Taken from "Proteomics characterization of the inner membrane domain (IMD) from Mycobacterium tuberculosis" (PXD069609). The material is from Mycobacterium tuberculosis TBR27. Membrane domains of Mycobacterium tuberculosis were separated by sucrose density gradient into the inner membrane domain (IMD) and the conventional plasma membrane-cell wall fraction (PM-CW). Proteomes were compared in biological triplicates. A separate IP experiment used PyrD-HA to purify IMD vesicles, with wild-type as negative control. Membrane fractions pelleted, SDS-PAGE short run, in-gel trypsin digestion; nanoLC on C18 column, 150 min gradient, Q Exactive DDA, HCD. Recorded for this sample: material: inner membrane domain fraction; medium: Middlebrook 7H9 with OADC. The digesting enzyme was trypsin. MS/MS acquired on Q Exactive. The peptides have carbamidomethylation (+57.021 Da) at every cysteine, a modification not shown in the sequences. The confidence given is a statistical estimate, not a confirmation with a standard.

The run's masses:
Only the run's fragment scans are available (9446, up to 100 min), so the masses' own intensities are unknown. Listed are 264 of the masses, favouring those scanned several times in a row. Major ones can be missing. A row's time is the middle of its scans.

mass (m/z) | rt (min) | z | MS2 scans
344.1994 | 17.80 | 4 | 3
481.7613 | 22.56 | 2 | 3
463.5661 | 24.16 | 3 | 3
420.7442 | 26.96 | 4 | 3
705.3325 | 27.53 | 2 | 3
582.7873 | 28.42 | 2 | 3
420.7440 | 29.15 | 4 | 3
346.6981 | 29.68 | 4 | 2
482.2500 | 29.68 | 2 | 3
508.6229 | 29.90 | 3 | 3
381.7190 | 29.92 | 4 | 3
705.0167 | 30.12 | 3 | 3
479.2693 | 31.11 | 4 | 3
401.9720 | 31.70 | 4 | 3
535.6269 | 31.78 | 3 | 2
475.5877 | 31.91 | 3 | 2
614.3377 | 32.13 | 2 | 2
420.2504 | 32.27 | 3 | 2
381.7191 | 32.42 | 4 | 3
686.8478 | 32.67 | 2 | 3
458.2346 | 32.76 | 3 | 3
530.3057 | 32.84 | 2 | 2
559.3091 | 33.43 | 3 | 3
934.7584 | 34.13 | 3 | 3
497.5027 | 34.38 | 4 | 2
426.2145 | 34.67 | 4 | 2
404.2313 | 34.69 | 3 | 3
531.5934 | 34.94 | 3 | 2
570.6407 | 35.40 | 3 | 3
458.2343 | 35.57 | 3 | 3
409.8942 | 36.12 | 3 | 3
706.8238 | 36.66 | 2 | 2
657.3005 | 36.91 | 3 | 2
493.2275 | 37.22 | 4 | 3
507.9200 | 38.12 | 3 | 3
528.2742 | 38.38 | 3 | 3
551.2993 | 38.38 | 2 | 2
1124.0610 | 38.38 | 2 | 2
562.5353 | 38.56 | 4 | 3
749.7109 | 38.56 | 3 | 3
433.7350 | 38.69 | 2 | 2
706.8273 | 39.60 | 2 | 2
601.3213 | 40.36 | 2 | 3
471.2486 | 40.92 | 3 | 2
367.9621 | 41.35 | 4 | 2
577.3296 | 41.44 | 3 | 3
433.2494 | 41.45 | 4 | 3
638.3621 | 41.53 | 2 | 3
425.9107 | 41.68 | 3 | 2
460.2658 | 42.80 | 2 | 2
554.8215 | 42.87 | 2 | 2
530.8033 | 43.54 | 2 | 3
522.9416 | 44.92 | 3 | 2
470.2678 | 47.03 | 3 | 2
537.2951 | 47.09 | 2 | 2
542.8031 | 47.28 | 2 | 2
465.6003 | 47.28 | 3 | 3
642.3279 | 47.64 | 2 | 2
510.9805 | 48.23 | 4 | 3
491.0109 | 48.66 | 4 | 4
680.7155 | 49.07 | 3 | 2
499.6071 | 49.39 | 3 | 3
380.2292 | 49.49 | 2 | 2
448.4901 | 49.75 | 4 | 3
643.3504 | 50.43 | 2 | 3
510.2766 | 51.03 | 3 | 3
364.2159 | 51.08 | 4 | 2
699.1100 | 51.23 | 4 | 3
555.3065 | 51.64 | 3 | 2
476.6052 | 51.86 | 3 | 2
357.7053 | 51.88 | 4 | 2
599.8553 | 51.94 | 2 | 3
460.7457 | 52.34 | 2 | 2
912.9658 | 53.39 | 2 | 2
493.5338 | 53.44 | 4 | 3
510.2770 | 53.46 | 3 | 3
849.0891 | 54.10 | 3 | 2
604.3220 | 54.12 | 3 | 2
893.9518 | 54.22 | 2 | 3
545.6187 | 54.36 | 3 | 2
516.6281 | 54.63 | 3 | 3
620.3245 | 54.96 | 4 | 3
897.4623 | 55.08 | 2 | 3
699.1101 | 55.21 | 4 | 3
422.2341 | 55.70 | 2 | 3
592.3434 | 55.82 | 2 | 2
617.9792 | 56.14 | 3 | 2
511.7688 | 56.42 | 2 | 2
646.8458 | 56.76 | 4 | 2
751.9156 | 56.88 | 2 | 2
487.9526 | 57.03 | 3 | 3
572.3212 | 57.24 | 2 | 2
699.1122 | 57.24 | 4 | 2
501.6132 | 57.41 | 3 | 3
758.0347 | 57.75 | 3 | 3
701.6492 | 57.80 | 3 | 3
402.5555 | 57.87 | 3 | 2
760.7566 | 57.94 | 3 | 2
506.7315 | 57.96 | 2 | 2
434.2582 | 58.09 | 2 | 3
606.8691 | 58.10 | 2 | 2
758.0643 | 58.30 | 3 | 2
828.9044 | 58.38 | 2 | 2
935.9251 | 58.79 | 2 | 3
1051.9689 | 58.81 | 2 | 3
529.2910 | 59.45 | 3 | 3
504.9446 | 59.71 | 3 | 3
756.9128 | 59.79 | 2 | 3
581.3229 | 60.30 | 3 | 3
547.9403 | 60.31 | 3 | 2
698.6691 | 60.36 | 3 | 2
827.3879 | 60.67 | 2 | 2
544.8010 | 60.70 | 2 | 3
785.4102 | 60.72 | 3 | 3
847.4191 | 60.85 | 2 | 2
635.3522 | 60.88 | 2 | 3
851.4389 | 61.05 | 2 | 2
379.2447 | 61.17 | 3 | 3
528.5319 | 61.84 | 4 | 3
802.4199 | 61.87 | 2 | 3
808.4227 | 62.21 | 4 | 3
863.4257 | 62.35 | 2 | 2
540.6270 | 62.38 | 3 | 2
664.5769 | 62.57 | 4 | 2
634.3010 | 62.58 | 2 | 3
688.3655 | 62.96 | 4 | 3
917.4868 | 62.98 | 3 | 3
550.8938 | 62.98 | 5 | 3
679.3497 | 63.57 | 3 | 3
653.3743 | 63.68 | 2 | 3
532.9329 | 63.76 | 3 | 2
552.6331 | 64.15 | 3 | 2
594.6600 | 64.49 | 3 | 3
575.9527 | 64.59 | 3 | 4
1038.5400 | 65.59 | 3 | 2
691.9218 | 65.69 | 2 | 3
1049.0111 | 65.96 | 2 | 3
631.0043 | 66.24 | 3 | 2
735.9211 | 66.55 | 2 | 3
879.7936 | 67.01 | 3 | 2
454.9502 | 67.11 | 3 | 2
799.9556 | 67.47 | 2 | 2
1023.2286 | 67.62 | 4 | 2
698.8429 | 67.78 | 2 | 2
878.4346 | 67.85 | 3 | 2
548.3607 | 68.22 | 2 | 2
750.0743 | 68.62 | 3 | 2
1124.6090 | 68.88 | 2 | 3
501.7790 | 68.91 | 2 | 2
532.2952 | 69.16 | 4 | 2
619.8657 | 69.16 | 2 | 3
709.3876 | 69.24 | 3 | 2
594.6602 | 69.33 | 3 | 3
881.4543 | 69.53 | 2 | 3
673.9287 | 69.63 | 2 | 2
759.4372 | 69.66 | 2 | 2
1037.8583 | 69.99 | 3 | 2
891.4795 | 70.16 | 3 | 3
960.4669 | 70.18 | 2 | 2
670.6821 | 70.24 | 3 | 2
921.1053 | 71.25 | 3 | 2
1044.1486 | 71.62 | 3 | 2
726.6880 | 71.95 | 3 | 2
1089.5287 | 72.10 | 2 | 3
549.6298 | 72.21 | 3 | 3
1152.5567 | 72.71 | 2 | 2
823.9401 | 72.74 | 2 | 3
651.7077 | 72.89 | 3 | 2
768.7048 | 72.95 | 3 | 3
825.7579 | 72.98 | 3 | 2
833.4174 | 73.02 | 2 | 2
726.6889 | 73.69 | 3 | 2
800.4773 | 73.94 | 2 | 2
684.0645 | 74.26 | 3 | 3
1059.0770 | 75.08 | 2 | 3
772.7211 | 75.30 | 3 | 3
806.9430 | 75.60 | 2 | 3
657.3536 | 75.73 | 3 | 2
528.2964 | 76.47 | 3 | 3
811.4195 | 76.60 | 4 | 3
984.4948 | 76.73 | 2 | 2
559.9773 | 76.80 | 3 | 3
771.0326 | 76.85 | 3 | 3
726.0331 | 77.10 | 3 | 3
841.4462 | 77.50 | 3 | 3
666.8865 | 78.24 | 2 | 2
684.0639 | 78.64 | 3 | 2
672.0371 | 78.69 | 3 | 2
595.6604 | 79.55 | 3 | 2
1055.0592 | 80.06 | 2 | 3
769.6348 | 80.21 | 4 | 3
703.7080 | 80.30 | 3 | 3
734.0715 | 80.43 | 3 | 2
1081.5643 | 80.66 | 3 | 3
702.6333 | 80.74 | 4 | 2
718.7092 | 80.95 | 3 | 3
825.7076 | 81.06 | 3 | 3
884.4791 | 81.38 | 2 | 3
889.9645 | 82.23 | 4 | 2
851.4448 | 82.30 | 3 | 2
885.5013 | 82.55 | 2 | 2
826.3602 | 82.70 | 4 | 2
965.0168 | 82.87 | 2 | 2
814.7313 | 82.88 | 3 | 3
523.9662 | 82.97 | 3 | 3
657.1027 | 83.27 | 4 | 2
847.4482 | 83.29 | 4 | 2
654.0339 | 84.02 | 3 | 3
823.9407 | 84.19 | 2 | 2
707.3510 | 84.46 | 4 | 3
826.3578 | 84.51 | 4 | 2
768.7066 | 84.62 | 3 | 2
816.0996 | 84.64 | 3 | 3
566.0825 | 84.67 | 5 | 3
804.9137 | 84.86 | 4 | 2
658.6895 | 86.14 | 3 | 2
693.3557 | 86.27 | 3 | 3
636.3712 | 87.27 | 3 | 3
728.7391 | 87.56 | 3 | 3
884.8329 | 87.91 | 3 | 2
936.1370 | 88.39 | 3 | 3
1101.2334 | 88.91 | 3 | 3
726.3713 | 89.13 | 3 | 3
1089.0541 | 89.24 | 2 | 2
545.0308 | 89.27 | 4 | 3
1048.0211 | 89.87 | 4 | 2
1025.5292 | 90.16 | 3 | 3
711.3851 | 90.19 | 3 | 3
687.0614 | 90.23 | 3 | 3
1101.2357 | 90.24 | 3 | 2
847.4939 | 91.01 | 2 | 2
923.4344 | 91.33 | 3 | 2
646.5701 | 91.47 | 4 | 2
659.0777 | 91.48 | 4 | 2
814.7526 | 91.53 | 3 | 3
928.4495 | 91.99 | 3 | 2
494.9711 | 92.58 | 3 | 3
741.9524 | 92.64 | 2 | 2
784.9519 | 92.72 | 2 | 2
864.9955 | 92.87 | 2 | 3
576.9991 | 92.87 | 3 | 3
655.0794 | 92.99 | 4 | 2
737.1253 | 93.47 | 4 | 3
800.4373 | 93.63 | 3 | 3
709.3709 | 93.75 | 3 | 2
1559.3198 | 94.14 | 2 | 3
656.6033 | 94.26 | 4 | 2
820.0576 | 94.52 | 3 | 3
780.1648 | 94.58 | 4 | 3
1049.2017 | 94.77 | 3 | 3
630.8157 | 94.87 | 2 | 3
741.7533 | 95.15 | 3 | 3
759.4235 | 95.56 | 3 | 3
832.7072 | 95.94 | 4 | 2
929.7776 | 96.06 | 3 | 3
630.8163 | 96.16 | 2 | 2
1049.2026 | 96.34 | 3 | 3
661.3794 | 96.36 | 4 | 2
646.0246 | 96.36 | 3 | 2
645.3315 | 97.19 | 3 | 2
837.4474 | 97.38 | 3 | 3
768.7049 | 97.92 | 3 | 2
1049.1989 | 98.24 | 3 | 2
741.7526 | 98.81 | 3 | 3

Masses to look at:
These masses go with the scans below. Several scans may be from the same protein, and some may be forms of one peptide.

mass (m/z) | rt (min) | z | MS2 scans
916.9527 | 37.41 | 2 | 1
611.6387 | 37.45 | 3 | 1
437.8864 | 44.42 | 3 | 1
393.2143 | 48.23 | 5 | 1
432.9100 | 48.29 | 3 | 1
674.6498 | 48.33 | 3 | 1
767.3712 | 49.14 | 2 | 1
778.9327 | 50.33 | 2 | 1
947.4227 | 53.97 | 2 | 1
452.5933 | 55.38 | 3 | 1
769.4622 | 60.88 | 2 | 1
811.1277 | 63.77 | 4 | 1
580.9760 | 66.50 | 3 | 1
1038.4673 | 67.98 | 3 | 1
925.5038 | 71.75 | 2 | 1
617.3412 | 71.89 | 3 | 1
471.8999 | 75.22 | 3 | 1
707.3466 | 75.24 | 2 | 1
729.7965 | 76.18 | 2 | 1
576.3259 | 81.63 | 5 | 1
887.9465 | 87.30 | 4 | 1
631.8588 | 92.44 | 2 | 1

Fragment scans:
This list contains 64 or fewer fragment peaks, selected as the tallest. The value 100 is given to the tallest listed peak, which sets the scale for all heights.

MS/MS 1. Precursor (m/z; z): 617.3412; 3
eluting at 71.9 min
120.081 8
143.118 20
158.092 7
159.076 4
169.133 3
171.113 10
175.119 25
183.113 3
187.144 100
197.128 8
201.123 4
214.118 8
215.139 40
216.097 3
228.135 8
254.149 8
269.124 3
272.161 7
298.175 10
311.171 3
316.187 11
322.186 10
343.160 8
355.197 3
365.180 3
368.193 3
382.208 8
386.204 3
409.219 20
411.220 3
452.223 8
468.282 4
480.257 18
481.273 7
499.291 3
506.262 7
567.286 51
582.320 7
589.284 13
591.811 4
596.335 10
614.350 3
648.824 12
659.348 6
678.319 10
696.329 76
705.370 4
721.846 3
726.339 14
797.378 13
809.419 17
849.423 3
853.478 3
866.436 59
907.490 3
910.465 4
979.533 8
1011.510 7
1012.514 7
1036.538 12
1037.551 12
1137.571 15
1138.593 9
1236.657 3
Best match: TITLGGAVTGLGIESASFR - 0.99
From: Delta(24)-sterol reductase (Rv3719, O69686)
Fragment matches: {"y1": 175.119, "y2": 322.186, "y3": 409.219, "y4": 480.257, "y5": 567.286, "y6": 696.329, "y7": 809.419, "y8": 866.436, "y10": 1036.538, "y12": 1236.657, "b2": 215.139, "b3": 316.187, "b7": 614.350, "y1-NH3": 158.092, "y6-H2O": 678.319, "b2-H2O": 197.128, "b3-H2O": 298.175, "b5-H2O": 468.282, "b7-H2O": 596.335, "b10-H2O": 853.478, "a2": 187.144, "internal LG-CO": 143.118, "internal TG": 159.076, "internal LG": 171.113, "internal VT-H2O": 183.113, "internal VT": 201.123, "internal LGG": 228.135, "internal TLG-H2O": 254.149, "internal TLG": 272.161, "imm(F)": 120.081, "y10 iso1": 1037.551}

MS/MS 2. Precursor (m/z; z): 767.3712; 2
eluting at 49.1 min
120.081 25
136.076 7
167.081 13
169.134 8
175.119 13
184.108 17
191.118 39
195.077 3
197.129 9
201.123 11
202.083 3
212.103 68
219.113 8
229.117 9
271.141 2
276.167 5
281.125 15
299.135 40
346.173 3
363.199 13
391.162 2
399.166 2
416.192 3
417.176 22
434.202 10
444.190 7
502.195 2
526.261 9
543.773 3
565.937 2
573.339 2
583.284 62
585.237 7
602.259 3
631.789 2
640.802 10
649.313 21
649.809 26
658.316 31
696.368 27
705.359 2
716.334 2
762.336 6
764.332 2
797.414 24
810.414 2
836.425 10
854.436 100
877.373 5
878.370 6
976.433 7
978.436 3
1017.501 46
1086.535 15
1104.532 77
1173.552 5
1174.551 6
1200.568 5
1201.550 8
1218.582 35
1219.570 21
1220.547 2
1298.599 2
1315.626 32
Best match: AFPNSYGTLGYSTR - 0.99
From: Delta(24)-sterol reductase (Rv3719, O69686)
Fragment matches: {"y1": 175.119, "y2": 276.167, "y3": 363.199, "y4": 526.261, "y5": 583.284, "y6": 696.368, "y7": 797.414, "y8": 854.436, "y9": 1017.501, "y10": 1104.532, "y11": 1218.582, "y12": 1315.626, "y12++": 658.316, "b2": 219.113, "y3-NH3": 346.173, "y8-H2O": 836.425, "y11-H2O": 1200.568, "y11-NH3": 1201.550, "y12-NH3": 1298.599, "y12-H2O++": 649.313, "y12-NH3++": 649.809, "a2": 191.118, "internal PN-CO": 184.108, "internal NS": 202.083, "internal PN": 212.103, "internal PNS-H2O": 281.125, "internal PNS": 299.135, "imm(F)": 120.081, "imm(Y)": 136.076, "y11 iso1": 1219.570}

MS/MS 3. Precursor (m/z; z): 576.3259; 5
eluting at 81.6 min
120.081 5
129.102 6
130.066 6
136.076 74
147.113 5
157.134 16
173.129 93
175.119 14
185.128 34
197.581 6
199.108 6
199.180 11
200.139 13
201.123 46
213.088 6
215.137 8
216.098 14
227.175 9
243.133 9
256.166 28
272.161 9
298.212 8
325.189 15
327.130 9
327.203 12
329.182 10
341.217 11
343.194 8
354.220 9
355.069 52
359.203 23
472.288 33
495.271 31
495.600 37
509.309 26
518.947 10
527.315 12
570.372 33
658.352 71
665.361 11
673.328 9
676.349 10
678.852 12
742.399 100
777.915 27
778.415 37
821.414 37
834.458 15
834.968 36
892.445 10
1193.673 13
Best match: SLAALALLETNILAPGHGELWHGPIRK - 0.90
From: Beta lactamase like protein (DKC2_0435, A0A045J3G1)
Fragment matches: {"y1": 147.113, "y5": 570.372, "y6++": 354.220, "y11++": 665.361, "y13++": 742.399, "y13+++": 495.271, "y14++": 777.915, "y14+++": 518.947, "y15++": 834.458, "b2": 201.123, "b3": 272.161, "b4": 343.194, "b6": 527.315, "y1-H2O": 129.102, "y3-NH3++": 200.139, "b4-H2O": 325.189, "b6-H2O": 509.309, "b12-NH3": 1193.673, "b17-NH3++": 834.968, "a2": 173.129, "internal LA-CO": 157.134, "internal LA": 185.128, "internal LL-CO": 199.180, "internal LE-CO": 215.137, "internal TN": 216.098, "internal LL": 227.175, "internal LE": 243.133, "internal LAA": 256.166, "internal LAL": 298.212, "internal AALA": 327.203, "internal TNI": 329.182, "internal NIL": 341.217, "y13+++ iso1": 495.600, "y14++ iso1": 778.415}

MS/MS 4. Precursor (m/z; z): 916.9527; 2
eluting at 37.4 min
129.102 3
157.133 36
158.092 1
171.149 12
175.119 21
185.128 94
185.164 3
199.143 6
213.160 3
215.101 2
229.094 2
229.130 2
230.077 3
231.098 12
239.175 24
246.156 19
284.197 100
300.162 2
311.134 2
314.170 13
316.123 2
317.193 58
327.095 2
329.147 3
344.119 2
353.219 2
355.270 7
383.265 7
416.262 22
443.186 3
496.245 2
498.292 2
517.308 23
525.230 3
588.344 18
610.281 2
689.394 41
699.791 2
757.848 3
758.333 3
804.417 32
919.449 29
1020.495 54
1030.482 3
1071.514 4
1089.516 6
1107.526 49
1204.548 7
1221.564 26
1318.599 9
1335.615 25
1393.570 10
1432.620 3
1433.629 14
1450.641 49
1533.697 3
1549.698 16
Best match: ALVVDNNSTDDTATVAAR - 0.99
From: Uncharacterized glycosyltransferase Rv0539 (Rv0539, P9WMY1)
Fragment matches: {"y1": 175.119, "y2": 246.156, "y3": 317.193, "y4": 416.262, "y5": 517.308, "y6": 588.344, "y7": 689.394, "y8": 804.417, "y9": 919.449, "y10": 1020.495, "y11": 1107.526, "y12": 1221.564, "y13": 1335.615, "y14": 1450.641, "y15": 1549.698, "b2": 185.128, "b3": 284.197, "b4": 383.265, "b5": 498.292, "y1-NH3": 158.092, "y2-NH3": 229.130, "y11-H2O": 1089.516, "y12-NH3": 1204.548, "y14-H2O": 1432.620, "a2": 157.133, "a4": 355.270, "internal VV-CO": 171.149, "internal LV-CO": 185.164, "internal VV": 199.143, "internal LV": 213.160, "internal VD": 215.101, "internal NN": 229.094, "internal DN": 230.077, "internal VVD": 314.170, "internal NNS": 316.123, "internal VDN": 329.147, "internal DNN": 344.119, "internal VDNN": 443.186}

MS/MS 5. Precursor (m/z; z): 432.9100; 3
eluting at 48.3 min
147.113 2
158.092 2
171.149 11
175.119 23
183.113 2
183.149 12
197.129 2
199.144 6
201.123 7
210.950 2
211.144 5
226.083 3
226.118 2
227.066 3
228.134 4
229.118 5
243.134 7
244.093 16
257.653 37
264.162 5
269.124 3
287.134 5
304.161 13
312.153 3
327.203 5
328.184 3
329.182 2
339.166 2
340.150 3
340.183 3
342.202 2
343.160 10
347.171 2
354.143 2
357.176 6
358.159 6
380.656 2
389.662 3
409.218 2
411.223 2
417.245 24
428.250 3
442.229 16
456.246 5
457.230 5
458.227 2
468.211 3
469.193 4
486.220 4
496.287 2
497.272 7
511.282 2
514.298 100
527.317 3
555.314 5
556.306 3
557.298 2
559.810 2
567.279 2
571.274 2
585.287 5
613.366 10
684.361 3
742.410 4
Best match: VVQDIEVPIER - 0.99
From: Delta(24)-sterol reductase (Rv3719, O69686)
Fragment matches: {"y1": 175.119, "y2": 304.161, "y3": 417.245, "y4": 514.298, "y4++": 257.653, "y5": 613.366, "y6": 742.410, "y7++": 428.250, "b2": 199.144, "b3": 327.203, "b4": 442.229, "b5": 555.314, "b6": 684.361, "y1-NH3": 158.092, "y2-NH3": 287.134, "y4-H2O": 496.287, "y4-NH3": 497.272, "a2": 171.149, "a5": 527.317, "internal PI-CO": 183.149, "internal VP": 197.129, "internal DI-CO": 201.123, "internal PI": 211.144, "internal VQ": 228.134, "internal DI": 229.118, "internal IE": 243.134, "internal QD": 244.093, "internal DIE-H2O": 340.150, "internal PIE": 340.183, "internal IEV": 342.202, "internal VQD": 343.160, "internal QDI": 357.176, "internal DIE": 358.159, "internal VQDI": 456.246, "internal DIEV": 457.230, "internal QDIE": 486.220, "internal DIEV iso1": 458.227}

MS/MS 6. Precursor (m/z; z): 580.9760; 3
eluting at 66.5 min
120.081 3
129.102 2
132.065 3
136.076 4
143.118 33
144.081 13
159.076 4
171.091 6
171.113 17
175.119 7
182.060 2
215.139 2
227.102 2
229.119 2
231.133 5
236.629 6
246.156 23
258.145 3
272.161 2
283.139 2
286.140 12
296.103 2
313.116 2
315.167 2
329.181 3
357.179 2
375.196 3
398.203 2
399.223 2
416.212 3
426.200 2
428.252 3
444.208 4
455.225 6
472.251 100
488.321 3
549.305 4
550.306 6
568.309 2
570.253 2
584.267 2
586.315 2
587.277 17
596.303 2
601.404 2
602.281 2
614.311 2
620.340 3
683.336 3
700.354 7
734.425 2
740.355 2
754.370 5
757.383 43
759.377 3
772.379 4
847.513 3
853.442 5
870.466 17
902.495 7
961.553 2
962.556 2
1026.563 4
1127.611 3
Best match: GLDASGLTGVIGIDPEAR - 0.99
From: Delta(24)-sterol reductase (Rv3719, O69686)
Fragment matches: {"y1": 175.119, "y2": 246.156, "y3": 375.196, "y4": 472.251, "y4++": 236.629, "y5": 587.277, "y6": 700.354, "y7": 757.383, "y8": 870.466, "y10": 1026.563, "y11": 1127.611, "b2": 171.113, "b3": 286.140, "b4": 357.179, "b5": 444.208, "b7": 614.311, "b9": 772.379, "y4-NH3": 455.225, "y5-NH3": 570.253, "y6-NH3": 683.336, "y7-NH3": 740.355, "b5-H2O": 426.200, "b7-H2O": 596.303, "b9-H2O": 754.370, "b10-H2O": 853.442, "a2": 143.118, "a3": 258.145, "a4": 329.181, "a5": 416.212, "a7": 586.315, "internal AS": 159.076, "internal LT": 215.139, "internal PE": 227.102, "internal LD": 229.119, "internal GLT": 272.161, "internal IGID": 399.223}

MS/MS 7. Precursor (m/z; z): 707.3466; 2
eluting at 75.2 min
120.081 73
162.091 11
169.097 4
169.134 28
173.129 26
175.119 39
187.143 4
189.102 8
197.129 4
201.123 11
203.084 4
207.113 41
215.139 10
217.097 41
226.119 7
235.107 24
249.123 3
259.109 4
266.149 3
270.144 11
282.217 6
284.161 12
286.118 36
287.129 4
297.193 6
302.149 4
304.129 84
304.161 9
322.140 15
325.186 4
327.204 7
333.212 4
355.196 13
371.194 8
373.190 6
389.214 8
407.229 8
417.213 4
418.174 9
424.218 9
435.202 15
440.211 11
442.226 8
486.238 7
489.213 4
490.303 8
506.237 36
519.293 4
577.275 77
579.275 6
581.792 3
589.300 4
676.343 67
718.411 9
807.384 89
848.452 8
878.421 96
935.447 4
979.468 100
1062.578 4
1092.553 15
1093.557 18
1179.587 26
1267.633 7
Best match: FSSLTAMVAAMER - 0.99
From: Delta(24)-sterol reductase (Rv3719, O69686)
Fragment matches: {"y1": 175.119, "y2": 304.161, "y3": 435.202, "y4": 506.237, "y5": 577.275, "y6": 676.343, "y7": 807.384, "y8": 878.421, "y10": 1092.553, "y11": 1179.587, "b2": 235.107, "b3": 322.140, "y3-NH3": 418.174, "y4-NH3": 489.213, "b2-H2O": 217.097, "b3-H2O": 304.129, "b4-H2O": 417.213, "b6-H2O": 589.300, "a2": 207.113, "internal SL-CO": 173.129, "internal LT-CO": 187.143, "internal LT-H2O": 197.129, "internal SL": 201.123, "internal AM": 203.084, "internal LT": 215.139, "internal AMV": 302.149, "internal AMVA": 373.190, "imm(F)": 120.081, "y10 iso1": 1093.557}

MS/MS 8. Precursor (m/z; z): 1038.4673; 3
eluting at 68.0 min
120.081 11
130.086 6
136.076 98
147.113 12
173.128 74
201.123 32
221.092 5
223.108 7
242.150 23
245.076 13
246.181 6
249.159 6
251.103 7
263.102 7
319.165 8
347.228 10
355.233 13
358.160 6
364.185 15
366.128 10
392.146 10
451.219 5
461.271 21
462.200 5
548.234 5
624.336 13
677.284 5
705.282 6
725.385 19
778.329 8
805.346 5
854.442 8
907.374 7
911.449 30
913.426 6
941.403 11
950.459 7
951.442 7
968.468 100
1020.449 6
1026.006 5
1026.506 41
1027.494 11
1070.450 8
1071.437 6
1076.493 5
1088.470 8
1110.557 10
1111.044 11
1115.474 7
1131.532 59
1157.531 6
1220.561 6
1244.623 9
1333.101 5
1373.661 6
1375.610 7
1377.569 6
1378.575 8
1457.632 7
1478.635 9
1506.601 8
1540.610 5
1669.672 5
Best match: SLYSDSFYTREEFDELYGGETYNTVK - 0.99
From: Delta(24)-sterol reductase (Rv3719, O69686)
Fragment matches: {"y1": 147.113, "y2": 246.181, "y3": 347.228, "y4": 461.271, "y5": 624.336, "y6": 725.385, "y8": 911.449, "y9": 968.468, "y10": 1131.532, "y11": 1244.623, "y12": 1373.661, "y19++": 1157.531, "y23++": 1375.610, "b2": 201.123, "b3": 364.185, "b4": 451.219, "b10": 1220.561, "b12": 1478.635, "y1-NH3": 130.086, "y9-H2O": 950.459, "y9-NH3": 951.442, "b5-H2O": 548.234, "a2": 173.128, "internal YG": 221.092, "internal YS-CO": 223.108, "internal DE": 245.076, "internal YS": 251.103, "internal FD": 263.102, "internal DEL": 358.160, "internal YSD": 366.128, "internal EFD": 392.146, "imm(F)": 120.081, "imm(Y)": 136.076}

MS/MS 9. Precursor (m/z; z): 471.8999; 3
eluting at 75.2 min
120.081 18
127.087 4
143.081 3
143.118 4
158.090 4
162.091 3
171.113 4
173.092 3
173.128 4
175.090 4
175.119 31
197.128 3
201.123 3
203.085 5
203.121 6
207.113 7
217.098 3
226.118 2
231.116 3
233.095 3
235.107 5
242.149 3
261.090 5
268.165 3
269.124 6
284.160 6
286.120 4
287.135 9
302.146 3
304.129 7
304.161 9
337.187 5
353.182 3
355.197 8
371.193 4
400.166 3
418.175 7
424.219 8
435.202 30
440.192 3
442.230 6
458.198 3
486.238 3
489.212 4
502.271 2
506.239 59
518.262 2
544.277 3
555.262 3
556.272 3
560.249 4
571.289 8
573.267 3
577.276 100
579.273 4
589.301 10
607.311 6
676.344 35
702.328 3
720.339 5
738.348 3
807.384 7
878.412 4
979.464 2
The same neutral mass as scan 7, at another charge and at about the same time. Shared peaks include that scan's b2, y1, y2, y3, y4, y5, y6 and y7.
Best match: FSSLTAMVAAMER - 0.99
From: Delta(24)-sterol reductase (Rv3719, O69686)
Fragment matches: {"y1": 175.119, "y2": 304.161, "y3": 435.202, "y4": 506.239, "y5": 577.276, "y6": 676.344, "y7": 807.384, "b2": 235.107, "b6": 607.311, "b7": 738.348, "y1-NH3": 158.090, "y2-NH3": 287.135, "y3-NH3": 418.175, "y4-NH3": 489.212, "y5-NH3": 560.249, "b2-H2O": 217.098, "b3-H2O": 304.129, "b5-H2O": 518.262, "b6-H2O": 589.301, "b7-H2O": 720.339, "a2": 207.113, "internal AA": 143.081, "internal VA-CO": 143.118, "internal VA": 171.113, "internal TA": 173.092, "internal SL-CO": 173.128, "internal AM-CO": 175.090, "internal SL": 201.123, "internal AM": 203.085, "internal MV-CO": 203.121, "internal MV": 231.116, "internal ME-CO": 233.095, "internal VAA": 242.149, "internal ME": 261.090, "imm(F)": 120.081}

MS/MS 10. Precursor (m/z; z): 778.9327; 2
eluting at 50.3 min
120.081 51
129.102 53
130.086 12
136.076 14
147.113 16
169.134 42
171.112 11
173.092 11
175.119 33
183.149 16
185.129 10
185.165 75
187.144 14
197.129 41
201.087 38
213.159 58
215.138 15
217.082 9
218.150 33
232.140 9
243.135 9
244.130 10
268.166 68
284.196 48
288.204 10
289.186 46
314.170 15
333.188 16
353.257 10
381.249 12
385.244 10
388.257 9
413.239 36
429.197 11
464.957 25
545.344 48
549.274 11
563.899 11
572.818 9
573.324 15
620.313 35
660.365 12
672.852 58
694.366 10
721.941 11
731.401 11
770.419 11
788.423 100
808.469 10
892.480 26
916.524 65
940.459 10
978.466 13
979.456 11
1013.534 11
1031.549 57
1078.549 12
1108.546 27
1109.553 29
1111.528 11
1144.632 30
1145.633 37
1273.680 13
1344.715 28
Best match: LVAELDKGADLVTGR - 0.99
From: Uncharacterized glycosyltransferase Rv0539 (Rv0539, P9WMY1)
Fragment matches: {"y1": 175.119, "y2": 232.140, "y3": 333.188, "y5": 545.344, "y6": 660.365, "y7": 731.401, "y8": 788.423, "y9": 916.524, "y10": 1031.549, "y11": 1144.632, "y11++": 572.818, "y12": 1273.680, "y13": 1344.715, "y13++": 672.852, "b2": 213.159, "b3": 284.196, "b4": 413.239, "y10-H2O": 1013.534, "a2": 185.165, "a4": 385.244, "p-NH3++": 770.419, "internal VA": 171.112, "internal AE-CO": 173.092, "internal AE": 201.087, "internal EL-CO": 215.138, "internal EL": 243.135, "internal DK": 244.130, "internal AEL": 314.170, "internal AELD": 429.197, "y11 iso1": 1145.633}

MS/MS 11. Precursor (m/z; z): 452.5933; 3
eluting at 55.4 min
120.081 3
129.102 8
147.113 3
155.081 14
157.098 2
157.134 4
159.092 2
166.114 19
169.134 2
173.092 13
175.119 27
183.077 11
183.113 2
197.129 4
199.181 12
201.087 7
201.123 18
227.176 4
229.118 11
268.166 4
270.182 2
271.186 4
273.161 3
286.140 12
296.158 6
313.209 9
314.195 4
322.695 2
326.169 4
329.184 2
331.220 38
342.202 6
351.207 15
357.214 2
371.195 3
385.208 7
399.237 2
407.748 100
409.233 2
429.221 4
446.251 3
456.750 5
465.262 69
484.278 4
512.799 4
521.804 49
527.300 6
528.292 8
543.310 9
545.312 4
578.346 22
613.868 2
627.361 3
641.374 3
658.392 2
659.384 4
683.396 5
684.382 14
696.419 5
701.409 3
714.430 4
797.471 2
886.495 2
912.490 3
Best match: EALLDLGVVDRR - 0.99
From: Uncharacterized glycosyltransferase Rv0539 (Rv0539, P9WMY1)
Fragment matches: {"y1": 175.119, "y2": 331.220, "y2++": 166.114, "y3": 446.251, "y4": 545.312, "y4++": 273.161, "y5++": 322.695, "y6": 701.409, "y6++": 351.207, "y7++": 407.748, "y8++": 465.262, "y9++": 521.804, "y10++": 578.346, "y11++": 613.868, "b2": 201.087, "y2-H2O": 313.209, "y2-NH3": 314.195, "y3-NH3": 429.221, "y4-H2O": 527.300, "y4-NH3": 528.292, "y5-NH3": 627.361, "y6-H2O": 683.396, "y6-NH3": 684.382, "y6-H2O++": 342.202, "y7-NH3": 797.471, "y7-NH3++": 399.237, "y8-NH3": 912.490, "y8-NH3++": 456.750, "y9-H2O++": 512.799, "b2-H2O": 183.077, "b3-H2O": 296.158, "a2": 173.092, "internal GV-CO": 129.102, "internal GV": 157.098, "internal LL-CO": 199.181, "internal LD-CO": 201.123, "internal LL": 227.176, "internal LD": 229.118, "internal LGV": 270.182, "internal DLG": 286.140, "internal GVVD": 371.195, "internal DLGV": 385.208}

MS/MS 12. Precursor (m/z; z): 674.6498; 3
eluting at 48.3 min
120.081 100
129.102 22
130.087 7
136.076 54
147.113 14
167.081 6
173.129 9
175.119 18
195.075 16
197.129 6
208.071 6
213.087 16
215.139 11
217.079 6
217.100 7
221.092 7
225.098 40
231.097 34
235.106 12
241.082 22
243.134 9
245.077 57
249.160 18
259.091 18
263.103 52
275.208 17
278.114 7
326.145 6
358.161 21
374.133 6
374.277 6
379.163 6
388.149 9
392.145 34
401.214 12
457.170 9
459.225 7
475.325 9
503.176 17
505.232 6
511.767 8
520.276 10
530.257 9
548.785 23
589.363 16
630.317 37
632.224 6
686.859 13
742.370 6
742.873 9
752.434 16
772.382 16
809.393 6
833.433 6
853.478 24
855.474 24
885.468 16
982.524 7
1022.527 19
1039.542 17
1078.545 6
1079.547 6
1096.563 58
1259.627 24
Best match: EEFDELYGGETYNTVKK - 0.99
From: Delta(24)-sterol reductase (Rv3719, O69686)
Fragment matches: {"y1": 147.113, "y2": 275.208, "y3": 374.277, "y4": 475.325, "y5": 589.363, "y6": 752.434, "y7": 853.478, "y8": 982.524, "y9": 1039.542, "y9++": 520.276, "y10": 1096.563, "y10++": 548.785, "y11": 1259.627, "y11++": 630.317, "y12++": 686.859, "b2": 259.091, "y1-H2O": 129.102, "y1-NH3": 130.087, "y10-H2O": 1078.545, "y13-H2O++": 742.370, "y13-NH3++": 742.873, "b2-H2O": 241.082, "b3-H2O": 388.149, "b4-H2O": 503.176, "b5-H2O": 632.224, "a2": 231.097, "internal EL-CO": 215.139, "internal DE-CO": 217.079, "internal YG": 221.092, "internal FD-CO": 235.106, "internal EL": 243.134, "internal DE": 245.077, "internal FD": 263.103, "internal YN": 278.114, "internal DEL": 358.161, "internal EFD-H2O": 374.133, "internal TYN": 379.163, "internal EFD": 392.145, "internal FDEL": 505.232, "imm(F)": 120.081, "imm(Y)": 136.076, "y10-H2O iso1": 1079.547}

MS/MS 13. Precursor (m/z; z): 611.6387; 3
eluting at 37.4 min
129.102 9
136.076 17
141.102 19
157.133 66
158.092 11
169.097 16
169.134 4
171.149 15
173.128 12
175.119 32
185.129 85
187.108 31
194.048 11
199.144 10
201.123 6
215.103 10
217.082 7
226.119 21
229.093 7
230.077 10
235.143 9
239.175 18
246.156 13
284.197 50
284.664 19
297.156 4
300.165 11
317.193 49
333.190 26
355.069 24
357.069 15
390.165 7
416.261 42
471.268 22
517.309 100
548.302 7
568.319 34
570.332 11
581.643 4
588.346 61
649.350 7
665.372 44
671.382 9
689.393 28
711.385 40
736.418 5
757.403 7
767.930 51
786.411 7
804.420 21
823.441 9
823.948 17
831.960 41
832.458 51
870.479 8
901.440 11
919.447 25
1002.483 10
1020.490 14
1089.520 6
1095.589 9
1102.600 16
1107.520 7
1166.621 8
Same neutral mass as scan 4, at another charge and at about the same time. The peaks in common include that scan's y4, y5, y6, y7, y8, y9, y10 and y11.
Best match: ALVVDNNSTDDTATVAAR - 0.99
From: Uncharacterized glycosyltransferase Rv0539 (Rv0539, P9WMY1)
Fragment matches: {"y1": 175.119, "y2": 246.156, "y3": 317.193, "y4": 416.261, "y5": 517.309, "y6": 588.346, "y7": 689.393, "y8": 804.420, "y9": 919.447, "y10": 1020.490, "y11": 1107.520, "b2": 185.129, "b3": 284.197, "y1-NH3": 158.092, "y3-NH3": 300.165, "y6-H2O": 570.332, "y7-H2O": 671.382, "y8-H2O": 786.411, "y9-H2O": 901.440, "y10-H2O": 1002.483, "y11-H2O": 1089.520, "a2": 157.133, "internal VV-CO": 171.149, "internal TV-CO": 173.128, "internal VD-CO": 187.108, "internal VV": 199.144, "internal TV": 201.123, "internal VD": 215.103, "internal TD": 217.082, "internal NN": 229.093, "internal DN": 230.077}
Probable second peptide in the scan: APQIYRPPTAAPPPAGAR/3 at m/z 611.00, with b2 169.097, b3 297.156, y5 471.268, y6 568.319, y7 665.372, y8 736.418, b10 1095.589, y12 1102.600, b11 1166.621

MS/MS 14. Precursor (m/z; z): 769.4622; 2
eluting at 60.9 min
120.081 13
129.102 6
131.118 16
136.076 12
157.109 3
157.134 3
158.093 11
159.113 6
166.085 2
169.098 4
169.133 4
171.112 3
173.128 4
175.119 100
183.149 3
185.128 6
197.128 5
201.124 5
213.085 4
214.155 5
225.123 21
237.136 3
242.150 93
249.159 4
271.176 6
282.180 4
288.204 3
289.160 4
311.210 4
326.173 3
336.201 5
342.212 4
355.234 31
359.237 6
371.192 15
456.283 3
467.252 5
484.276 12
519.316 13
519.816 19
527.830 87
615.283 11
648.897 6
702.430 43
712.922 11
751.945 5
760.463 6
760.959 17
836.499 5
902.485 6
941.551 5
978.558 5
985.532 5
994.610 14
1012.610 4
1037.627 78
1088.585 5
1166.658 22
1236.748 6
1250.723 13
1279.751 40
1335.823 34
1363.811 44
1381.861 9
Best match: IQLEPVRPFVALR - 0.99
From: Delta(24)-sterol reductase (Rv3719, O69686)
Fragment matches: {"y1": 175.119, "y2": 288.204, "y3": 359.237, "y6": 702.430, "y9++": 527.830, "y11++": 648.897, "y12++": 712.922, "b2": 242.150, "b3": 355.234, "b4": 484.276, "b7": 836.499, "b11": 1250.723, "b12": 1363.811, "y1-H2O": 157.109, "y1-NH3": 158.093, "y2-NH3": 271.176, "y3-NH3": 342.212, "y9-NH3": 1037.627, "y9-NH3++": 519.316, "y10-NH3": 1166.658, "y11-NH3": 1279.751, "b2-NH3": 225.123, "b4-NH3": 467.252, "a2": 214.155, "a4": 456.283, "a12": 1335.823, "p-H2O++": 760.463, "internal AL-CO": 157.134, "internal PV-CO": 169.133, "internal VA": 171.112, "internal AL": 185.128, "internal PV": 197.128, "internal EPV": 326.173, "internal QLE": 371.192, "imm(F)": 120.081}

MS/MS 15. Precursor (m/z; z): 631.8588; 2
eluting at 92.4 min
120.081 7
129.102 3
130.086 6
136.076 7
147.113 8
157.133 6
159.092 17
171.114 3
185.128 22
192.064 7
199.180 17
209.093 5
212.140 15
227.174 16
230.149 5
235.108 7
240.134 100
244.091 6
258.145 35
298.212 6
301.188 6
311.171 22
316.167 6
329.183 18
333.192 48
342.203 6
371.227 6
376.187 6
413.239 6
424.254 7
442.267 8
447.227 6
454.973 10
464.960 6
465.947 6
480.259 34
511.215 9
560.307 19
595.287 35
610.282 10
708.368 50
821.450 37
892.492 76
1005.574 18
Best match: GSIIAILDFWK - 0.99
From: Uncharacterized glycosyltransferase Rv0539 (Rv0539, P9WMY1)
Fragment matches: {"y1": 147.113, "y2": 333.192, "y3": 480.259, "y4": 595.287, "y5": 708.368, "y6": 821.450, "y7": 892.492, "y8": 1005.574, "b3": 258.145, "b4": 371.227, "b5": 442.267, "y1-H2O": 129.102, "y1-NH3": 130.086, "y2-NH3": 316.167, "b3-H2O": 240.134, "b5-H2O": 424.254, "a3": 230.149, "internal IA-CO": 157.133, "internal IA": 185.128, "internal II-CO": 199.180, "internal II": 227.174, "internal IIA": 298.212, "internal ILD": 342.203, "internal LDF": 376.187, "internal AILD": 413.239, "imm(F)": 120.081, "imm(W)": 159.092}

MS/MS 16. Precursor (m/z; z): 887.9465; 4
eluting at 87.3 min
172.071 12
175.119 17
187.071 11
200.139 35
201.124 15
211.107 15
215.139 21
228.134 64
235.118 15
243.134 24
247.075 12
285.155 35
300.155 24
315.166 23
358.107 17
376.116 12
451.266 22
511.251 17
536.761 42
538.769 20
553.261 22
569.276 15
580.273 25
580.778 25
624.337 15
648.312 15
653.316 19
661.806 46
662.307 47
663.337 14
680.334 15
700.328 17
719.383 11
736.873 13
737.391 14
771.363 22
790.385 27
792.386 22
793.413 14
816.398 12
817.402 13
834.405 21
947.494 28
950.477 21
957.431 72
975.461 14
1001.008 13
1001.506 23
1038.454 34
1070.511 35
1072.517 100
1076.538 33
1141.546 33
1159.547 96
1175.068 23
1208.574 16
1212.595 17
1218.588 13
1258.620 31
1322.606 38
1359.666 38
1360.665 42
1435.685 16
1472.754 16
Best match: NGLPHESVLEMDILTGAGELLTVSPGQHSDLYR - 0.99
From: Delta(24)-sterol reductase (Rv3719, O69686)
Fragment matches: {"y1": 175.119, "y3": 451.266, "y5": 653.316, "y6": 790.385, "y8": 975.461, "y9": 1072.517, "y9++": 536.761, "y10": 1159.547, "y10++": 580.273, "y11": 1258.620, "y12": 1359.666, "y12++": 680.334, "y13": 1472.754, "y13++": 736.873, "y14++": 793.413, "y18++": 950.477, "y19++": 1001.008, "b2": 172.071, "b3": 285.155, "b6": 648.312, "b8": 834.405, "b9": 947.494, "b10": 1076.538, "b10++": 538.769, "b12": 1322.606, "b12++": 661.806, "b13": 1435.685, "y10-H2O": 1141.546, "b8-H2O": 816.398, "internal GE": 187.071, "internal TV": 201.124, "internal LT": 215.139, "internal PH": 235.118, "internal LE": 243.134, "internal MD": 247.075, "internal GEL": 300.155, "internal EMD-H2O": 358.107, "internal EMD": 376.116, "internal PHESVL": 663.337, "y10++ iso1": 580.778, "b12++ iso1": 662.307, "b8-H2O iso1": 817.402, "y19++ iso1": 1001.506, "y12 iso1": 1360.665}

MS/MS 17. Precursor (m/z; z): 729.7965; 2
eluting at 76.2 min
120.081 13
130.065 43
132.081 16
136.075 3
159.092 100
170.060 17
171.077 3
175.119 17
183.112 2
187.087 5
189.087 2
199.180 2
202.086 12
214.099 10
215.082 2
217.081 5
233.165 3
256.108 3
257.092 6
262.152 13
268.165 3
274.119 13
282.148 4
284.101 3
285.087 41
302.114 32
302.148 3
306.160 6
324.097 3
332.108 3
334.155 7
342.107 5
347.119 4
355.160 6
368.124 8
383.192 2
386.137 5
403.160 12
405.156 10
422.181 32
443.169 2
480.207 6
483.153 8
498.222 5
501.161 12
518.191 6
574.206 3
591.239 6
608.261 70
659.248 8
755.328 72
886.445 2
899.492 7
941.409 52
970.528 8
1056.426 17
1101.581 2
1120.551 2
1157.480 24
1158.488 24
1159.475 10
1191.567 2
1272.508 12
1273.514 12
Best match: WDTDWFWCSR - 0.99
From: Delta(24)-sterol reductase (Rv3719, O69686)
Fragment matches: {"y1": 175.119, "y2": 262.152, "y3": 422.181, "y4": 608.261, "y5": 755.328, "y6": 941.409, "y7": 1056.426, "y8": 1157.480, "y9": 1272.508, "b2": 302.114, "b3": 403.160, "b4": 518.191, "y3-NH3": 405.156, "y4-NH3": 591.239, "b2-H2O": 284.101, "a2": 274.119, "internal DT-CO": 189.087, "internal DT": 217.081, "internal WF-CO": 306.160, "internal DTD": 332.108, "internal WF": 334.155, "internal WC": 347.119, "imm(F)": 120.081, "imm(W)": 159.092, "y8 iso1": 1158.488, "y8 iso2": 1159.475, "y9 iso1": 1273.514}

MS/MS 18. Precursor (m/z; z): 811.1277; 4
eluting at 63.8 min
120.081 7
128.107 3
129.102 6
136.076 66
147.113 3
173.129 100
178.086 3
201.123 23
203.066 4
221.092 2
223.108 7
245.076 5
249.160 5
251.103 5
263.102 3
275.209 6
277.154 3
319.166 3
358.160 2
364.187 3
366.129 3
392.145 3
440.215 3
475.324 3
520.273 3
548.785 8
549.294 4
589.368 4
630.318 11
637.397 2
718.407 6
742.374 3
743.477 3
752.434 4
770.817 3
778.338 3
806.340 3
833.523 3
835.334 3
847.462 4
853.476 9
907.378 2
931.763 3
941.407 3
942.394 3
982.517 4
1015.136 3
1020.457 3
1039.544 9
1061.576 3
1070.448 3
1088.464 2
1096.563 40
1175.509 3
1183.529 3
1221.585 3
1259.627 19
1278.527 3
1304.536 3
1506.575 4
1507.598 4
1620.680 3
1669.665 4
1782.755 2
Relative to scan 8, this peptide measures about 128.10 Da heavier. Recurring here: scan 8's b2, b3 and y1. Shifted by that mass: that scan's y3 to 475.324 (y4 here), y4 to 589.368 (y5 here), y5 to 752.434 (y6 here), y6 to 853.476 (y7 here), y8 to 1039.544 (y9 here).
Best match: SLYSDSFYTREEFDELYGGETYNTVKK - 0.99
From: Delta(24)-sterol reductase (Rv3719, O69686)
Fragment matches: {"y1": 147.113, "y2": 275.209, "y4": 475.324, "y5": 589.368, "y6": 752.434, "y7": 853.476, "y8": 982.517, "y9": 1039.544, "y9++": 520.273, "y10": 1096.563, "y10++": 548.785, "y11": 1259.627, "y11++": 630.318, "y20++": 1221.585, "b2": 201.123, "b3": 364.187, "y1-H2O": 129.102, "y13-H2O++": 742.374, "a2": 173.129, "internal SD": 203.066, "internal YG": 221.092, "internal YS-CO": 223.108, "internal DE": 245.076, "internal LY-CO": 249.160, "internal YS": 251.103, "internal FD": 263.102, "internal LY": 277.154, "internal DEL": 358.160, "internal YSD": 366.129, "internal EFD": 392.145, "imm(F)": 120.081, "imm(Y)": 136.076, "y10++ iso1": 549.294}

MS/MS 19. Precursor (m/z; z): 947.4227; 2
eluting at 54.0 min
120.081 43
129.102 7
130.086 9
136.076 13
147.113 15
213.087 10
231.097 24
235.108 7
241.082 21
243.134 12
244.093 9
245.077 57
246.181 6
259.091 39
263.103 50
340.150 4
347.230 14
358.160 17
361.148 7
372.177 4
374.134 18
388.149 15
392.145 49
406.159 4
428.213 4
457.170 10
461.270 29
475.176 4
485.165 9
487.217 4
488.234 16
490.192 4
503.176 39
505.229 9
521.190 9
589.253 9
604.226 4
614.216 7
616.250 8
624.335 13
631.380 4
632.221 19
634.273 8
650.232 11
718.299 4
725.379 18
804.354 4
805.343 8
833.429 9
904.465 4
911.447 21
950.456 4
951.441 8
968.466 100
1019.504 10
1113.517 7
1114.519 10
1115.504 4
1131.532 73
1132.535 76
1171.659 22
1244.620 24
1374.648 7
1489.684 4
Relative to scan 12, the neutral mass is about 128.10 Da lighter. The peaks in common include scan 12's b2 and y1. Shifted by that mass: that scan's y3 to 246.181 (y2 here), y4 to 347.230 (y3 here), y5 to 461.270 (y4 here), y6 to 624.335 (y5 here), y7 to 725.379 (y6 here).
Best match: EEFDELYGGETYNTVK - 0.99
From: Delta(24)-sterol reductase (Rv3719, O69686)
Fragment matches: {"y1": 147.113, "y2": 246.181, "y3": 347.230, "y4": 461.270, "y5": 624.335, "y6": 725.379, "y8": 911.447, "y9": 968.466, "y10": 1131.532, "y11": 1244.620, "b2": 259.091, "b3": 406.159, "b4": 521.190, "b5": 650.232, "y1-H2O": 129.102, "y1-NH3": 130.086, "y9-H2O": 950.456, "y9-NH3": 951.441, "y10-H2O": 1113.517, "y10-NH3": 1114.519, "b2-H2O": 241.082, "b3-H2O": 388.149, "b4-H2O": 503.176, "b5-H2O": 632.221, "a2": 231.097, "internal FD-CO": 235.108, "internal EL": 243.134, "internal GGE": 244.093, "internal DE": 245.077, "internal FD": 263.103, "internal DEL-H2O": 340.150, "internal DEL": 358.160, "internal EFD-H2O": 374.134, "internal EFD": 392.145, "internal FDEL": 505.229, "imm(F)": 120.081, "imm(Y)": 136.076, "y10-NH3 iso1": 1115.504, "y10 iso1": 1132.535}

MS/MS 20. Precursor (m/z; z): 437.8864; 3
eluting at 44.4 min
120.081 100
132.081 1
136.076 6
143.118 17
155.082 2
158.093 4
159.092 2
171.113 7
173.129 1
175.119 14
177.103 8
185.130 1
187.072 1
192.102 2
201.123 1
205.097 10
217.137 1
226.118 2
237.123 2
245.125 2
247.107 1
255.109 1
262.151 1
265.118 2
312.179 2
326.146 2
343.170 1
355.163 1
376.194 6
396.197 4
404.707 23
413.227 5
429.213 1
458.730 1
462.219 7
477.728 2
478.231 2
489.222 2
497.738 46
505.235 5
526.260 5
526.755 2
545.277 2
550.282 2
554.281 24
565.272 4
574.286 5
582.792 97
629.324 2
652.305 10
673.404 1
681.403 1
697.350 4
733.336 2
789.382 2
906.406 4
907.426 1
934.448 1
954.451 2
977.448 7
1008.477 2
Best match: FGIADRFENSR - 0.99
From: Delta(24)-sterol reductase (Rv3719, O69686)
Fragment matches: {"y1": 175.119, "y2": 262.151, "y3": 376.194, "y4": 505.235, "y5": 652.305, "y6++": 404.707, "y7++": 462.219, "y8++": 497.738, "y9++": 554.281, "y10++": 582.792, "b2": 205.097, "y1-NH3": 158.093, "y2-NH3": 245.125, "y6-NH3++": 396.197, "y7-NH3": 906.406, "y8-NH3": 977.448, "y8-NH3++": 489.222, "y9-H2O++": 545.277, "a2": 177.103, "internal GI-CO": 143.118, "internal GI": 171.113, "internal IA": 185.130, "internal AD": 187.072, "internal ADR": 343.170, "imm(F)": 120.081}

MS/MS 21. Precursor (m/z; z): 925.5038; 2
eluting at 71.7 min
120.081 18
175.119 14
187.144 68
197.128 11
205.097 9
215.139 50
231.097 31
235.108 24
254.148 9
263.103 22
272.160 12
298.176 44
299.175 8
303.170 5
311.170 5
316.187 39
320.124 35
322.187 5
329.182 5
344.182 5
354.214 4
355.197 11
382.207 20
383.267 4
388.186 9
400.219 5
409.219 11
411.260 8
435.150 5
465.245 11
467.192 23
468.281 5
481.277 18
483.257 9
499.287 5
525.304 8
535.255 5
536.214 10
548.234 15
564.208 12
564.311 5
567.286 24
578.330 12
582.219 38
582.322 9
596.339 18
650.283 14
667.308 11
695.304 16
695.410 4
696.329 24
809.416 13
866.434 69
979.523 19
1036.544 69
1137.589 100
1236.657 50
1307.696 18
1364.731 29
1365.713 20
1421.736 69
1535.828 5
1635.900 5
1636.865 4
The same neutral mass as scan 1, in a different charge state and at about the same time. The peaks in common include that scan's y2, y3, y5, y6, y7, y8, y10 and y12.
Best match: TITLGGAVTGLGIESASFR - 0.99
From: Delta(24)-sterol reductase (Rv3719, O69686)
Fragment matches: {"y1": 175.119, "y2": 322.187, "y3": 409.219, "y5": 567.286, "y6": 696.329, "y7": 809.416, "y8": 866.434, "y9": 979.523, "y10": 1036.544, "y11": 1137.589, "y12": 1236.657, "y13": 1307.696, "y14": 1364.731, "y15": 1421.736, "b2": 215.139, "b3": 316.187, "b2-H2O": 197.128, "b3-H2O": 298.176, "b4-H2O": 411.260, "b5-H2O": 468.281, "b6-H2O": 525.304, "b7-H2O": 596.339, "b8-H2O": 695.410, "a2": 187.144, "internal SF": 235.108, "internal TLG-H2O": 254.148, "internal TLG": 272.160, "internal LGGA": 299.175, "internal TLGG": 329.182, "imm(F)": 120.081, "y14 iso1": 1365.713}

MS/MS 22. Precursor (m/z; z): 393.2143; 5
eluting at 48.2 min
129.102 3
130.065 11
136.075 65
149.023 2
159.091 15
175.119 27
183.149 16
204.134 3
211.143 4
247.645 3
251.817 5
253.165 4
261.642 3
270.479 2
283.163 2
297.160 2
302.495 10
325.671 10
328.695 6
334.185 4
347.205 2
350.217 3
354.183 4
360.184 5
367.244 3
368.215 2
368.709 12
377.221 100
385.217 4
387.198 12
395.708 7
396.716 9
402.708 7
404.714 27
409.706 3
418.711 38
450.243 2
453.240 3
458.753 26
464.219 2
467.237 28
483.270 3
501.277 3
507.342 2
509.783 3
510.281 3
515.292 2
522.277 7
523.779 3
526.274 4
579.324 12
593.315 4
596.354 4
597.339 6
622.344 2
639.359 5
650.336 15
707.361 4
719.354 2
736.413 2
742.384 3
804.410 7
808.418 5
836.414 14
Best match: LRDHAGWPLYPIRPDR - 0.99
From: Delta(24)-sterol reductase (Rv3719, O69686)
Fragment matches: {"y1": 175.119, "y3": 387.198, "y5++": 328.695, "y6++": 377.221, "y6+++": 251.817, "y7++": 458.753, "y8++": 515.292, "b3": 385.217, "b4": 522.277, "b4++": 261.642, "b5": 593.315, "b5++": 297.160, "b6": 650.336, "b6++": 325.671, "b7": 836.414, "b7++": 418.711, "b8++": 467.237, "b9++": 523.779, "y4-NH3": 526.274, "y5-NH3": 639.359, "y6-NH3": 736.413, "y6-H2O++": 368.215, "y6-NH3++": 368.709, "y7-NH3++": 450.243, "b2-NH3": 253.165, "b7-H2O++": 409.706, "a6": 622.344, "a7": 808.418, "internal PL-CO": 183.149, "internal PL": 211.143, "internal PIR": 367.244, "internal PIRPD": 579.324, "imm(Y)": 136.075, "imm(W)": 159.091}

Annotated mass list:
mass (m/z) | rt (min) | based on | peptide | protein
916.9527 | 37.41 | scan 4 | ALVVDNNSTDDTATVAAR | Rv0539
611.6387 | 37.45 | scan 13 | ALVVDNNSTDDTATVAAR | Rv0539
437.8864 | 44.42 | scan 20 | FGIADRFENSR | Delta(24)-sterol reductase (O69686)
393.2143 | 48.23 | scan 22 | LRDHAGWPLYPIRPDR | Delta(24)-sterol reductase (O69686)
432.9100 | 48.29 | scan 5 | VVQDIEVPIER | Delta(24)-sterol reductase (O69686)
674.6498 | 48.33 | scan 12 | EEFDELYGGETYNTVKK | Delta(24)-sterol reductase (O69686)
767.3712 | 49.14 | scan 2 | AFPNSYGTLGYSTR | Delta(24)-sterol reductase (O69686)
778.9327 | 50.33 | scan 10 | LVAELDKGADLVTGR | Rv0539
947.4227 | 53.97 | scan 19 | EEFDELYGGETYNTVK | Delta(24)-sterol reductase (O69686)
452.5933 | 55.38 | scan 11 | EALLDLGVVDRR | Rv0539
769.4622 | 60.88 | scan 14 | IQLEPVRPFVALR | Delta(24)-sterol reductase (O69686)
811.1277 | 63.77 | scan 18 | SLYSDSFYTREEFDELYGGETYNTVKK | Delta(24)-sterol reductase (O69686)
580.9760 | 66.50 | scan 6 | GLDASGLTGVIGIDPEAR | Delta(24)-sterol reductase (O69686)
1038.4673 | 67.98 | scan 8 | SLYSDSFYTREEFDELYGGETYNTVK | Delta(24)-sterol reductase (O69686)
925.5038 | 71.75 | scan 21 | TITLGGAVTGLGIESASFR | Delta(24)-sterol reductase (O69686)
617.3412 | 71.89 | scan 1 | TITLGGAVTGLGIESASFR | Delta(24)-sterol reductase (O69686)
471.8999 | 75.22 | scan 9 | FSSLTAMVAAMER | Delta(24)-sterol reductase (O69686)
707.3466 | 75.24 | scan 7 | FSSLTAMVAAMER | Delta(24)-sterol reductase (O69686)
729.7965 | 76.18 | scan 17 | WDTDWFWCSR | Delta(24)-sterol reductase (O69686)
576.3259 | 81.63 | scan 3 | SLAALALLETNILAPGHGELWHGPIRK | Beta lactamase like protein (A0A045J3G1)
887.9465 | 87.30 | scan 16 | NGLPHESVLEMDILTGAGELLTVSPGQHSDLYR | Delta(24)-sterol reductase (O69686)
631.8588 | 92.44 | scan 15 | GSIIAILDFWK | Rv0539

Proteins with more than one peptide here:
- Scans 1, 2, 5, 6, 7, 8, 9, 12, 14, 16, 17, 18, 19, 20, 21 and 22: 14 peptides of Delta(24)-sterol reductase (Rv3719, O69686). These scans cover residues 63-80, 112-177, 180-192, 196-208, 280-289, 322-332, 340-350, 374-389 and 425-451 of its 470 residues.
- Scans 4, 10, 11, 13 and 15: 4 peptides of Uncharacterized glycosyltransferase Rv0539 (Rv0539, P9WMY1). These scans cover residues 32-49, 95-109, 153-164 and 205-215 of its 218 residues.